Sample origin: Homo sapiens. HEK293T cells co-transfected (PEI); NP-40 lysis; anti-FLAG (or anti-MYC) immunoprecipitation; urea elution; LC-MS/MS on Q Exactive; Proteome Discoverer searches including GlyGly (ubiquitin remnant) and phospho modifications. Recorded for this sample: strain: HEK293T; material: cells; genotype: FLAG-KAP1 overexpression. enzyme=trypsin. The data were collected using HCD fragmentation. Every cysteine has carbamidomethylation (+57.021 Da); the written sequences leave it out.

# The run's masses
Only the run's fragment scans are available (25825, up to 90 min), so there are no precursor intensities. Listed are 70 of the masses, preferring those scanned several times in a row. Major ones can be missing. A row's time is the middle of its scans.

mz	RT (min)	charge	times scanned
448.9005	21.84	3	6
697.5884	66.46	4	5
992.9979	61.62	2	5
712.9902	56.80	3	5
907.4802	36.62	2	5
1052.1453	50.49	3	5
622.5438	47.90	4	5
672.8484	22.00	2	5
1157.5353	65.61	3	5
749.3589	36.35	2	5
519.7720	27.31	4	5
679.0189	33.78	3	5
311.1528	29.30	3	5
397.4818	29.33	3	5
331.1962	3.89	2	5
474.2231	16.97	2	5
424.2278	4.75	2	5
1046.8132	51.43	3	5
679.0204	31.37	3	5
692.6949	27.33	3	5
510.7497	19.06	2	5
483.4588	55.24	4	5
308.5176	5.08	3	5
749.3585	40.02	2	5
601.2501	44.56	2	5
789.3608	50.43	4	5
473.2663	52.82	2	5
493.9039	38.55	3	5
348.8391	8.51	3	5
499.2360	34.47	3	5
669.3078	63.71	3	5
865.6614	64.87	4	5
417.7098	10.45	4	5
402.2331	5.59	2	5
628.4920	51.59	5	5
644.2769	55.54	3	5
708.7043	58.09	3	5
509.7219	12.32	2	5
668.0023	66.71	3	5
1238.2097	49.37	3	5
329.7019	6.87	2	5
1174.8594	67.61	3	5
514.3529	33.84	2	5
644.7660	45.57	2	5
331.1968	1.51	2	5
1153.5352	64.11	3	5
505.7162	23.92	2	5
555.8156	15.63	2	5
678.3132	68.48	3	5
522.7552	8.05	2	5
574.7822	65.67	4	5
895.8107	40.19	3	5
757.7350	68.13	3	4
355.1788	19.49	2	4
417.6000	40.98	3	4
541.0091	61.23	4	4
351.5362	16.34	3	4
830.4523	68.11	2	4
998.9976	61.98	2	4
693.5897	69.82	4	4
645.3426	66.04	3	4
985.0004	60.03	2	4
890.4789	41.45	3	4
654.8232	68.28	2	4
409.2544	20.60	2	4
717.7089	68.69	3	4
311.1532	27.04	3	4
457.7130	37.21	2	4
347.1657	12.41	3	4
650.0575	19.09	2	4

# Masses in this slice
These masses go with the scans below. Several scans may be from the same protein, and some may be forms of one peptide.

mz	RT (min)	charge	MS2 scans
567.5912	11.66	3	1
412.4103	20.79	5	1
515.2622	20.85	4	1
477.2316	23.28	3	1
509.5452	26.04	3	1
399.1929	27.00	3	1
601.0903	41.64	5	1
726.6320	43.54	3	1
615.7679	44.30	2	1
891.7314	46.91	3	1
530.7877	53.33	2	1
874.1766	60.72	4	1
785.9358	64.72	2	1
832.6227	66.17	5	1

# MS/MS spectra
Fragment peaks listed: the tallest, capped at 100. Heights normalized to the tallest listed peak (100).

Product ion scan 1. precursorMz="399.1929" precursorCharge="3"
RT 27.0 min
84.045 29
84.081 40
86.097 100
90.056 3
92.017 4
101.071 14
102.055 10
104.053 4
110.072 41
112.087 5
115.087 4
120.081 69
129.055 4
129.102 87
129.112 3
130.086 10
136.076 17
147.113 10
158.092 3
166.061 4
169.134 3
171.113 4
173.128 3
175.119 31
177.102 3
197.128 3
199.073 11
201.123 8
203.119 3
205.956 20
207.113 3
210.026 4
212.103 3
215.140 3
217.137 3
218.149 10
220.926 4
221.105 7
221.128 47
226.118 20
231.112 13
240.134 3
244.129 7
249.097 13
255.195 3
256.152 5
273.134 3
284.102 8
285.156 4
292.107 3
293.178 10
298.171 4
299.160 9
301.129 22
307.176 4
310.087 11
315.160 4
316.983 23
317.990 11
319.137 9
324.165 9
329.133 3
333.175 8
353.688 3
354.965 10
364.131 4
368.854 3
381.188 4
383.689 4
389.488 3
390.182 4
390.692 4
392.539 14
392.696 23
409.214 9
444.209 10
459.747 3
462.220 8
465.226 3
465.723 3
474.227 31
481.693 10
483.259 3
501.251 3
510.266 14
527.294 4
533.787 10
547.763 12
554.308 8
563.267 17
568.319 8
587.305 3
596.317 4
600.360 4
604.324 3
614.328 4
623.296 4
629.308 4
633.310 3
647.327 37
Proposed peptides:
1. TFYHHTSFR | 99%
From: Zinc finger protein 823 (ZNF823, P16415)
Assignments: imm. H 110.072, imm. R-NH3 112.087, imm. F 120.081, imm. R 129.112, imm. Y 136.076, y1-NH3 158.092, y1 175.119, a2 221.128, b2-H2O 231.112, y5-H2O++ 315.160, y5++ 324.165, y6-H2O++ 383.689, y6++ 392.696, y3 409.214, y7-H2O++ 465.226, y7++ 474.227, y4 510.266, y8++ 547.763, y5-H2O 629.308, y5 647.327

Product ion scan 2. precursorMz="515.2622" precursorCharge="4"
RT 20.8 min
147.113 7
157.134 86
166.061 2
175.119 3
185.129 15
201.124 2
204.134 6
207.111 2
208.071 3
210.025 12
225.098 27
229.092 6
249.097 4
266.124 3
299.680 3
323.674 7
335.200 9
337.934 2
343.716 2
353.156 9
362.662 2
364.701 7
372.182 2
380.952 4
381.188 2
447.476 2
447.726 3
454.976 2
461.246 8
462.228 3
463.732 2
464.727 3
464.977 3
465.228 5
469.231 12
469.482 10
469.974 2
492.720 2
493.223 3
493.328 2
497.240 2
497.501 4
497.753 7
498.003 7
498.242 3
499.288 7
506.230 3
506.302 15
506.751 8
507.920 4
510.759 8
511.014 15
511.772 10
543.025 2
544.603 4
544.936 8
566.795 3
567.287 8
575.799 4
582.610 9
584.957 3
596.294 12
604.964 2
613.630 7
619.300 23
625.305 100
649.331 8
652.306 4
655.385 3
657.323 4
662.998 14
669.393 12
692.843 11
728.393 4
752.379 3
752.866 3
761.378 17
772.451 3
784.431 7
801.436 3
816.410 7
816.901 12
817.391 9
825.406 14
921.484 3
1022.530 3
Proposed peptides:
1. AISHQHSFQTHERPPTGK | 99%
From: Zinc finger protein 823 (ZNF823, P16415)
Assignments: y1 147.113, a2 157.134, b2 185.129, int. IS 201.124, y2 204.134, int. SH 225.098, int. HQ 266.124, int. SHQ 353.156, b7-H2O++ 372.182, b7++ 381.188, y8++ 461.246, y12+++ 462.228, y16++++ 469.231, y16++++ 13C 469.482, y17++++ 497.501, y17++++ 13C 497.753, y17++++ 13C2 498.003, y5 499.288, y13+++ 507.920, precursor-H2O++++ 510.759, precursor-H2O++++ 13C 511.014, y9++ 511.772, y10-H2O++ 566.795, y10-NH3++ 567.287, y10++ 575.799, y15+++ 596.294, y16+++ 625.305, y11++ 649.331, y6 655.385, y17+++ 662.998, y12++ 692.843, y13-H2O++ 752.379, y13-NH3++ 752.866, b7 761.378, y7 784.431, y14-H2O++ 816.410, y14-NH3++ 816.901, y14++ 825.406, y8 921.484, y9 1022.530

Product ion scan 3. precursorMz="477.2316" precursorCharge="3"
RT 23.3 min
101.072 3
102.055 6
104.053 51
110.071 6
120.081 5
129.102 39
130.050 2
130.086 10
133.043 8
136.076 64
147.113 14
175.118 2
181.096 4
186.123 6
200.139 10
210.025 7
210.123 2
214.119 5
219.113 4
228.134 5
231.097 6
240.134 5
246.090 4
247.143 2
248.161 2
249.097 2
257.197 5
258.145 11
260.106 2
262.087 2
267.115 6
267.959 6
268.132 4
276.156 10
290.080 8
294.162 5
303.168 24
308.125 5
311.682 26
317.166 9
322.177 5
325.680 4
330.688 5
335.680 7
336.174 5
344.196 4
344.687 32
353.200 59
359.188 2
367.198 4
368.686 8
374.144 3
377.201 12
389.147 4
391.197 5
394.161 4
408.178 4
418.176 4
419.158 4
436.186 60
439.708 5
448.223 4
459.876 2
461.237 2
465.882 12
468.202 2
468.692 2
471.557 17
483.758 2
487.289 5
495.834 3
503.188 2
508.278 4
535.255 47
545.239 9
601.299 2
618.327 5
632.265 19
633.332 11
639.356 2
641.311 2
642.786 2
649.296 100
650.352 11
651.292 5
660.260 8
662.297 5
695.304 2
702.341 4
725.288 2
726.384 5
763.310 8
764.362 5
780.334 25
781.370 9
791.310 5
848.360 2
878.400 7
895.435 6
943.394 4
Proposed peptides:
1. KKTEYMNVCEK | 99%
From: Zinc finger protein 658 (ZNF658, Q5TYW1)
Assignments: imm. E 102.055, imm. M 104.053, b2++ 129.102, y1-NH3 130.086, imm. C(cam) 133.043, imm. Y 136.076, y1 147.113, int. NV-CO 186.123, int. NV 214.119, int. TE 231.097, int. MN 246.090, b2 257.197, y2-H2O 258.145, int. VC 260.106, int. CE-CO 262.087, y4++ 268.132, y2 276.156, int. CE 290.080, b5-NH3++ 317.166, b5++ 325.680, int. VCE 389.147, b6++ 391.197, int. TEY 394.161, y3-H2O 418.176, y3-NH3 419.158, y3 436.186, b7-NH3++ 439.708, b7++ 448.223, precursor-NH3+++ 471.557, b4 487.289, int. NVCE 503.188, y4 535.255, y5-NH3 632.265, b5-NH3 633.332, y10-NH3++ 642.786, y5 649.296, b5 650.352, y10++ 651.292, y6-NH3 763.310, b6-NH3 764.362, y6 780.334, b7-NH3 878.400, b7 895.435, y7 943.394

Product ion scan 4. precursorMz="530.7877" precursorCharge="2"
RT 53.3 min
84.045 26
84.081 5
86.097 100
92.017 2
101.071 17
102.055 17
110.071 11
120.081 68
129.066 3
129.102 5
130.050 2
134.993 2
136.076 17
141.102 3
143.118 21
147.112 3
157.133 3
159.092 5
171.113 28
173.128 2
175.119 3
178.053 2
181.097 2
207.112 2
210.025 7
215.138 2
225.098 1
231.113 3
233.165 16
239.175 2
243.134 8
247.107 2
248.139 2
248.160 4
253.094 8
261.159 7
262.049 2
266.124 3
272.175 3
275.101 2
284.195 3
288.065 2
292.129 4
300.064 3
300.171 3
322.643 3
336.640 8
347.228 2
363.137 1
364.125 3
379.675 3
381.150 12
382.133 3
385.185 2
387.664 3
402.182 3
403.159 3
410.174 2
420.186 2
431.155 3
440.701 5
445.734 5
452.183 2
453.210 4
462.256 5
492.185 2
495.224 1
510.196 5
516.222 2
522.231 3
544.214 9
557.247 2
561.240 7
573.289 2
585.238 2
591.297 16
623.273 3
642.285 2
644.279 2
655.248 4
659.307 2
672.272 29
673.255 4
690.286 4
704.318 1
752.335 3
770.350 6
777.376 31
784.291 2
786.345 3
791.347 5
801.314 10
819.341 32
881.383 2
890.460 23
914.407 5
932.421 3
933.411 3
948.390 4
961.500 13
Proposed peptides:
1. VALWEDVTK | 99%
From: Zinc finger protein 69 homolog B (ZFP69B, Q9UJL9)
Assignments: imm. E-H2O 84.045, imm. K-NH3 84.081, imm. L/I 86.097, imm. E 102.055, y1-H2O 129.102, a2 143.118, y1 147.112, imm. W 159.092, b2 171.113, y2 248.160, b3 284.195, y3 347.228, int. WED 431.155, y7++ 445.734, y4 462.256, y5-H2O 573.289, y5 591.297, y6 777.376, y7 890.460, y8 961.500

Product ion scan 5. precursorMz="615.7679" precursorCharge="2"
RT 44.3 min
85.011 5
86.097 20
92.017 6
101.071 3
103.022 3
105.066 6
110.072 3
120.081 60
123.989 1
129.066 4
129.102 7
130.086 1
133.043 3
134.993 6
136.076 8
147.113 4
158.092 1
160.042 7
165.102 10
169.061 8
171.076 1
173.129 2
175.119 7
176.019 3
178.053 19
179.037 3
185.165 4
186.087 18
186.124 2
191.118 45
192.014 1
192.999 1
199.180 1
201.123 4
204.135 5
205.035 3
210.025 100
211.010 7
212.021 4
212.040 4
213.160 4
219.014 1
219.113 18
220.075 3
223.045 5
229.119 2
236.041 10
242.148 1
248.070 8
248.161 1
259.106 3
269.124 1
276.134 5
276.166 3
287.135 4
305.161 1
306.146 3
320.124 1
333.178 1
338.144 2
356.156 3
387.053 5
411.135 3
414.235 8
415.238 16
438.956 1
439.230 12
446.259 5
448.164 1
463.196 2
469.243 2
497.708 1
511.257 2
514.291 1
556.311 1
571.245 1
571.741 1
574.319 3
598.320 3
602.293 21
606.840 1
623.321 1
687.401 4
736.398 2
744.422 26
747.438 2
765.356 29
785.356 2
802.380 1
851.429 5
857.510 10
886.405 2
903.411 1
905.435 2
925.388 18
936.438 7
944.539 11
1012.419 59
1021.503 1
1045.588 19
Proposed peptides:
1. AFSCYYYTR | 99%
From: Zinc finger protein 823 (ZNF823, P16415)
Assignments: imm. F 120.081, imm. C(cam) 133.043, imm. Y 136.076, y1-NH3 158.092, y1 175.119, a2 191.118, b2 219.113, y2 276.166, b3 306.146, int. SCY 411.135, y3 439.230, b4-H2O 448.164, y6++ 463.196, y7-H2O++ 497.708, y8-H2O++ 571.245, y4 602.293, y5 765.356, y6 925.388, y7 1012.419
Further peaks fit a co-eluting peptide: GQTSIGIQLEGK, 2+, precursor 615.84. Ions: y1 147.113, b2 186.087, y2 204.135, b3 287.135, y3 333.178, y4 446.259, y5 574.319, y6 687.401, y7 744.422, y8 857.510, y9 944.539, y10 1045.588

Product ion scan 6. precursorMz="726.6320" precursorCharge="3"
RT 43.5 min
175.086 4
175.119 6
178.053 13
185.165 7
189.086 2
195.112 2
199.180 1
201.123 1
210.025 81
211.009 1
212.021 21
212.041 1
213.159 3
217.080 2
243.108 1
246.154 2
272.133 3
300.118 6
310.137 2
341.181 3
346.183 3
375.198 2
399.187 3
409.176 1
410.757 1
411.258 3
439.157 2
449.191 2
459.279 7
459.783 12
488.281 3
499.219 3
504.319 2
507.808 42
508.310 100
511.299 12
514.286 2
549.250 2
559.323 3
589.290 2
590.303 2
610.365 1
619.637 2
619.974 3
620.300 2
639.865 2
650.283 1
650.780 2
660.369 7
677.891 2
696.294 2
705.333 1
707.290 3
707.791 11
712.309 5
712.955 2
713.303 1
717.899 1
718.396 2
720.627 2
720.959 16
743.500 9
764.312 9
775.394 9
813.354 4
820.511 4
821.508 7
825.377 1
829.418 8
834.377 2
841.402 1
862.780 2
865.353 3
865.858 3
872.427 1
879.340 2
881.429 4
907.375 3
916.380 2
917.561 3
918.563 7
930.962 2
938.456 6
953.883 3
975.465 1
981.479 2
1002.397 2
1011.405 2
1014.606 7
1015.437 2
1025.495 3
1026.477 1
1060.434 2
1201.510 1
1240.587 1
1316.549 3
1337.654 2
Proposed peptides:
1. RDFQCSSFRDDWECNR | 90%
From: Zinc finger protein 566 (ZNF566, Q969W8)
Assignments: y1 175.119, b2 272.133, y3 449.191, b10++ 650.283, b5 707.290, b11++ 707.791, precursor-H2O+++ 720.627, precursor-NH3+++ 720.959, y5 764.312, b13++ 865.353, b13++ 13C 865.858, y6 879.340, y14++ 953.883, b15++ 1002.397, y15++ 1011.405

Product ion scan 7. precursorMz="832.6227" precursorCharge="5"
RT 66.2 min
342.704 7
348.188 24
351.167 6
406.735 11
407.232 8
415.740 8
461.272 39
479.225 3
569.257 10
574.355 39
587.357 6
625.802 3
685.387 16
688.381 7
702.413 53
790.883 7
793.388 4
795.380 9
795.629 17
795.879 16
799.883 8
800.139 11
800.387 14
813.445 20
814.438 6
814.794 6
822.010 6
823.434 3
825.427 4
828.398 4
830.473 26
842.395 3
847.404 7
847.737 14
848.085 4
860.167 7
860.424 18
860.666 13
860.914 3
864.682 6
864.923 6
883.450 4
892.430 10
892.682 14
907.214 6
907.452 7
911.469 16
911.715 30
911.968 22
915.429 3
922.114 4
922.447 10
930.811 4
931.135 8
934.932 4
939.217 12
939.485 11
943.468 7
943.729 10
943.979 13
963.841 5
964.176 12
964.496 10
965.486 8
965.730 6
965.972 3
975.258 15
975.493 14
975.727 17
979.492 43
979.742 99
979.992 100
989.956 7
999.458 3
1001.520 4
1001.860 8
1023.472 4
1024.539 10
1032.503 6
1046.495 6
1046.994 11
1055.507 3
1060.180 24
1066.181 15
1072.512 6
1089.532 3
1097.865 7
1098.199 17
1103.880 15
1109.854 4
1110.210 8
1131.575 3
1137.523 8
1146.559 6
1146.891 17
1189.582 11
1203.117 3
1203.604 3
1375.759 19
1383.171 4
Proposed peptides:
1. ELGSQGGHFNQLVFTHEDLPTLSHHPSFTLQQIINSK isolated at M+2 | 80%
2. ELGSQGGHFN[Deamidated]QLVFTHEDLPTLSHHPSFTLQQIINSK isolated at M+1 | 5%
The extra dalton could be deamidation or an isotope peak.
From: Zinc finger protein 566 (ZNF566, Q969W8)
Assignments for the leading candidate: y6-H2O++ 342.704, y3 348.188, y7-H2O++ 406.735, y7-NH3++ 407.232, y7++ 415.740, y4 461.272, b11-H2O++ 569.257, y5 574.355, b12-H2O++ 625.802, y6-NH3 685.387, y12++ 688.381, y6 702.413, b15-NH3++ 799.883, b15-NH3++ 13C 800.387, y7-NH3 813.445, y7 830.473, y24+++ 930.811, y25+++ 963.841, y25+++ 13C 964.176, b18-H2O++ 989.956, y26+++ 1001.520, y26+++ 13C 1001.860, y18++ 1024.539, b19-H2O++ 1046.495, b19-NH3++ 1046.994, b19++ 1055.507, y21++ 1203.117, y12 1375.759

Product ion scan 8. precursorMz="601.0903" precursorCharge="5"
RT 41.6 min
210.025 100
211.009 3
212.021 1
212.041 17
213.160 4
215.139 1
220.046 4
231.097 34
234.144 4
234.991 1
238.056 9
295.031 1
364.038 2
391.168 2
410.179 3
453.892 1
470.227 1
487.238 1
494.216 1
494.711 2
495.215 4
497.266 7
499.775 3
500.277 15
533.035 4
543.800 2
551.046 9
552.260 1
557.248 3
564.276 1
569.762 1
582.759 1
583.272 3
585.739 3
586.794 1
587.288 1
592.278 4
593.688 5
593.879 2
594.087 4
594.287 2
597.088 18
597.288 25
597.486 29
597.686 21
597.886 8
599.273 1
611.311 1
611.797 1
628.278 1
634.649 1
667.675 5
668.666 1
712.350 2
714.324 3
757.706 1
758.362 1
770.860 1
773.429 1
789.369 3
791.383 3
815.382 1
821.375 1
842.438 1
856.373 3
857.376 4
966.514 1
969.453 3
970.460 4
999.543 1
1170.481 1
Proposed peptides:
1. HGSQFATHEIIHTIEKPYECKECGK isolated at M+2 | 90%
From: Zinc finger protein 566 (ZNF566, Q969W8)
Assignments: y6++ 391.168, b4 410.179, b13+++ 487.238, b5 557.248, y9++ 585.739, precursor-H2O^5 597.088, precursor-NH3^5 597.288, precursor-NH3^5 13C 597.486, precursor-NH3^5 13C2 597.686, precursor-NH3^5 13C3 597.886, b11++ 611.311, b6 628.278, y11++ 714.324, y18+++ 757.706, y12++ 770.860, y19+++ 791.383, y13++ 821.375, y9 1170.481

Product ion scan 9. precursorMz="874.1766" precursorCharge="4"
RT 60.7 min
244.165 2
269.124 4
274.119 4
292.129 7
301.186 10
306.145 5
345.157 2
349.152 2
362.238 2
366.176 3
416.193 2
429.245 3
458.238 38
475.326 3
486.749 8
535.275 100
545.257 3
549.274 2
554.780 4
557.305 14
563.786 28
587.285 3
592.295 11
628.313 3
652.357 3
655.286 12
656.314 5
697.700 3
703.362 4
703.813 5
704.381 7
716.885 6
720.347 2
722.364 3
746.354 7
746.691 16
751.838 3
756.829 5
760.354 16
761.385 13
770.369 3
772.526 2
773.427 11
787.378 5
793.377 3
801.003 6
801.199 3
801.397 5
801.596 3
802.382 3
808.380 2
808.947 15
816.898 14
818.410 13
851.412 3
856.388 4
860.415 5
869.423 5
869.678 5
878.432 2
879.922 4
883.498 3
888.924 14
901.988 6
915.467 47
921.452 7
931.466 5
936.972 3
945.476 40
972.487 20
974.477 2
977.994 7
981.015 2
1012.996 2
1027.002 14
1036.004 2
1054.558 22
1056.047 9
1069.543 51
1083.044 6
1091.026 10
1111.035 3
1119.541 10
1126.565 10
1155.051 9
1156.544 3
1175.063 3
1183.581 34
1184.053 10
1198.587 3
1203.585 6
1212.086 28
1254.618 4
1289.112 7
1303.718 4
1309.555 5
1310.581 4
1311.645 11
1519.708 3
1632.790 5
Proposed peptides: no peptide assigned

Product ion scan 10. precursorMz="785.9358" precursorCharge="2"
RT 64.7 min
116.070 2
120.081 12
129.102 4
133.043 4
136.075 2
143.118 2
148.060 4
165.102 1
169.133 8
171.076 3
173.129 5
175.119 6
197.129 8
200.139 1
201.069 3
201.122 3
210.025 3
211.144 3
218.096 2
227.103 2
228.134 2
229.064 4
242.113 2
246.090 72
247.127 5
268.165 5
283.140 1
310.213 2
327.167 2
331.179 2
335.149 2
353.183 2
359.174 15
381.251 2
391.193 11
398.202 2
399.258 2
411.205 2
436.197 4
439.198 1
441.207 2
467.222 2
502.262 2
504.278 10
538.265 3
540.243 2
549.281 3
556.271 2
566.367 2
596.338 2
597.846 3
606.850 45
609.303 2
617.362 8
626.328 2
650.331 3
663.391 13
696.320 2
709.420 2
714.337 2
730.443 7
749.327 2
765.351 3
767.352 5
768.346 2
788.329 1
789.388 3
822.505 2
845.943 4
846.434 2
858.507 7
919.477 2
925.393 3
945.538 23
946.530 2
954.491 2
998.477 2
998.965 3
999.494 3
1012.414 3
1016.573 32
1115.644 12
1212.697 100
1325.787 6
Proposed peptides:
1. MNLPVASQLIISER | 99%
From: Zinc finger protein 658 (ZNF658, Q5TYW1)
Assignments: int. PV-CO 169.133, int. IS-CO 173.129, y1 175.119, int. PV 197.129, int. NL-CO 200.139, int. IS 201.122, int. LP 211.144, a2 218.096, int. NL 228.134, b2-NH3 229.064, b2 246.090, int. PVA 268.165, int. LPV 310.213, a3 331.179, b3 359.174, int. LPVA 381.251, y3 391.193, b4-NH3 439.198, y4 504.278, b5-NH3 538.265, int. PVASQL 596.338, y11-H2O++ 597.846, y11++ 606.850, b6-NH3 609.303, y5 617.362, b6 626.328, y12++ 663.391, y6 730.443, y7 858.507, y8 945.538, y9 1016.573, y10 1115.644, y11 1212.697, y12 1325.787

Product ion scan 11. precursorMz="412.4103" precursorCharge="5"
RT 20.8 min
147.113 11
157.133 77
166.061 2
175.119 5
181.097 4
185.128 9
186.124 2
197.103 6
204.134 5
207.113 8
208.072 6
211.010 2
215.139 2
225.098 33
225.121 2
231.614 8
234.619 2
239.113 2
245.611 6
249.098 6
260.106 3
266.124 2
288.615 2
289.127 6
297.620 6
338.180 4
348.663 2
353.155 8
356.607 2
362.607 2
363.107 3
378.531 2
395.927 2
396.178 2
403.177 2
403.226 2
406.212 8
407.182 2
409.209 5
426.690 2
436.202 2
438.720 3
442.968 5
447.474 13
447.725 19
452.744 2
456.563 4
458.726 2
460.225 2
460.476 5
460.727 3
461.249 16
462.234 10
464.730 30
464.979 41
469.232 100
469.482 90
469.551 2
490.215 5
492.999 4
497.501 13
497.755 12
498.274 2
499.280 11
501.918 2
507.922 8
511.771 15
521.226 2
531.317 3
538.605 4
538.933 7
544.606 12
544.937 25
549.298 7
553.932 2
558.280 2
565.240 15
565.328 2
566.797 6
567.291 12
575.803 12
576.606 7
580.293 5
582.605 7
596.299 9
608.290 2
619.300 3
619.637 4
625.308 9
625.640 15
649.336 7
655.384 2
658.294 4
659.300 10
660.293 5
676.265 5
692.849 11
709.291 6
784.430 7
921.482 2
Same neutral mass as scan 2, in a different charge state and at about the same time. The peaks in common include that scan's y9++, y10++, y11++, y12++, y12+++, y13+++, y15+++ and y16+++.
Proposed peptides:
1. AISHQHSFQTHERPPTGK | 99%
From: Zinc finger protein 823 (ZNF823, P16415)
Assignments: y1 147.113, a2 157.133, b2 185.128, y2-H2O 186.124, y2 204.134, int. ISH 338.180, int. SHQ 353.155, y8++ 461.249, y12+++ 462.234, int. SHQH 490.215, y5 499.280, y13+++ 507.922, y9++ 511.771, y10-H2O++ 566.797, y10-NH3++ 567.291, y10++ 575.803, y15+++ 596.299, y16+++ 625.308, y16+++ 13C 625.640, y11++ 649.336, y6 655.384, y12++ 692.849, y7 784.430, y8 921.482

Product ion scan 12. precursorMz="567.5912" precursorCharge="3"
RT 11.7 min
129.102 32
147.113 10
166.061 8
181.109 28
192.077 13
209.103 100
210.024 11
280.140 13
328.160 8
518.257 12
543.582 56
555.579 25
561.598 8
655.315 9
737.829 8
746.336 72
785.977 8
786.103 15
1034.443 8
Proposed peptides:
1. AHAEEKSYEHGENAK isolated at M+1 | 90%
From: Zinc finger protein 658 (ZNF658, Q5TYW1)
Assignments: y1-H2O 129.102, y1 147.113, a2 181.109, b2 209.103, b3 280.140, y6++ 328.160, y5 518.257, y14+++ 543.582, y6 655.315, y13-NH3++ 737.829, y13++ 746.336, y9 1034.443

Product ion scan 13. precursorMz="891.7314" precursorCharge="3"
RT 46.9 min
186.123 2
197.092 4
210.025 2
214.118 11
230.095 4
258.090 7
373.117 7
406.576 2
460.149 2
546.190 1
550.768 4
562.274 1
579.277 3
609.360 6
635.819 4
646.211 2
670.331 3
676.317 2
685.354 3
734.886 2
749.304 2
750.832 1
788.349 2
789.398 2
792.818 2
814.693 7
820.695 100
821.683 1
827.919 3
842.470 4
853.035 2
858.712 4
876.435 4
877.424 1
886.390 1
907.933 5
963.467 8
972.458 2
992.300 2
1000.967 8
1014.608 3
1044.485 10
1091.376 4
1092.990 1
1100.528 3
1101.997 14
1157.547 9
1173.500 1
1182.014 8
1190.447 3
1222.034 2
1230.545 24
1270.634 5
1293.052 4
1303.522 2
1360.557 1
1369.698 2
Proposed peptides:
1. VNPCDSGECGEVVLGHSSLNCNIR | 99%
From: Zinc finger protein 823 (ZNF823, P16415)
Assignments: a2 186.123, b2-NH3 197.092, b2 214.118, int. PC-CO 230.095, int. PC 258.090, int. PCD 373.117, int. PCDS 460.149, y9++ 550.768, y4 562.274, y10++ 579.277, y11++ 635.819, int. PCDSGE 646.211, y5 676.317, y12++ 685.354, y13++ 734.886, y21+++ 788.349, y6 789.398, y22+++ 820.695, y15++ 827.919, y23+++ 858.712, y7 876.435, y16++ 907.933, y8 963.467, y17++ 972.458, y18++ 1000.967, y19++ 1044.485, y20-H2O++ 1092.990, y9 1100.528, y20++ 1101.997, y10 1157.547, y21-NH3++ 1173.500, y21++ 1182.014, y22-NH3++ 1222.034, y22++ 1230.545, y11 1270.634, y12 1369.698

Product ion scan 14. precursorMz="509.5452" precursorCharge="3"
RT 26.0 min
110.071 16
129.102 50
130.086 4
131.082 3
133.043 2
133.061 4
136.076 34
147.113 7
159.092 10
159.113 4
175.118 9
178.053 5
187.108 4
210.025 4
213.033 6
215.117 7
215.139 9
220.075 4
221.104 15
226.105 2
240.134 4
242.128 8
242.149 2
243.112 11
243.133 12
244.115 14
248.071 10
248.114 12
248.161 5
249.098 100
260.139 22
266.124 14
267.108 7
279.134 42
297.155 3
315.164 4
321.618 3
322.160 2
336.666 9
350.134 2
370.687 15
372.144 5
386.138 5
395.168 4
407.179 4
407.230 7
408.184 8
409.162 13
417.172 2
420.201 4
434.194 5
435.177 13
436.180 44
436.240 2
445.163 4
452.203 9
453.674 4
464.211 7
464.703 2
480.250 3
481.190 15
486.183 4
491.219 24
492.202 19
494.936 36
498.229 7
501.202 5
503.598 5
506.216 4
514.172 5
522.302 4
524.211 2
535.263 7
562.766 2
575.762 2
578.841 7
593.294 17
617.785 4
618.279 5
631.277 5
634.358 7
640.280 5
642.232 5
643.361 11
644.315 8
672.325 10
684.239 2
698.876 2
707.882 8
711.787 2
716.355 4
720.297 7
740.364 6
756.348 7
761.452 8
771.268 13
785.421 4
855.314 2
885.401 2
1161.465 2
Proposed peptides:
1. SCEHQEYGEKPY | 99%
From: Zinc finger protein 823 (ZNF823, P16415)
Assignments: imm. H 110.071, imm. C(cam) 133.043, imm. Y 136.076, a2 220.075, b2 248.071, y2 279.134, y5++ 297.155, int. GEK 315.164, b5++ 321.618, int. EYG 350.134, b6++ 386.138, int. EHQ 395.168, y3 407.230, y7-H2O++ 434.194, y8-H2O++ 498.229, b4 514.172, int. EHQE 524.211, y9++ 575.762, y5 593.294, y10-H2O++ 631.277, y10++ 640.280, b5 642.232, y11-NH3++ 711.787, y11++ 720.297, y6 756.348, b6 771.268, y7 885.401

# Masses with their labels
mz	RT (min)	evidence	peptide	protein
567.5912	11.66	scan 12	AHAEEKSYEHGENAK isolated at M+1	ZNF658
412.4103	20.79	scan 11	AISHQHSFQTHERPPTGK	ZNF823
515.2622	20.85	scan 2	AISHQHSFQTHERPPTGK	ZNF823
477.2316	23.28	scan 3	KKTEYMNVCEK	ZNF658
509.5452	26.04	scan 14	SCEHQEYGEKPY	ZNF823
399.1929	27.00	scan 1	TFYHHTSFR	ZNF823
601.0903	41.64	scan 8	HGSQFATHEIIHTIEKPYECKECGK isolated at M+2	ZNF566
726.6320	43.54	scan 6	RDFQCSSFRDDWECNR	ZNF566
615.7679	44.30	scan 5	AFSCYYYTR	ZNF823
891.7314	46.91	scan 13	VNPCDSGECGEVVLGHSSLNCNIR	ZNF823
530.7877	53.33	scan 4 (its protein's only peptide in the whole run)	VALWEDVTK	ZFP69B (rests on one peptide)
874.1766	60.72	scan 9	no label	-
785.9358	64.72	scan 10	MNLPVASQLIISER	ZNF658
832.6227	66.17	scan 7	ELGSQGGHFNQLVFTHEDLPTLSHHPSFTLQQIINSK isolated at M+2 (uncertain)	ZNF566

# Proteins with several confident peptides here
- Scans 1, 2, 5, 11, 13 and 14: 5 peptides of Zinc finger protein 823 (ZNF823, P16415). These scans cover residues 95-118, 125-136, 144-161, 284-292 and 312-320 of its 610 residues.
- Scans 3, 10 and 12: 3 peptides of Zinc finger protein 658 (ZNF658, Q5TYW1). These scans cover residues 144-157, 162-172 and 182-196 of its 1059 residues.
- Scans 6, 7 and 8: 3 peptides of Zinc finger protein 566 (ZNF566, Q969W8). These scans cover residues 111-126, 131-167 and 182-206 of its 418 residues.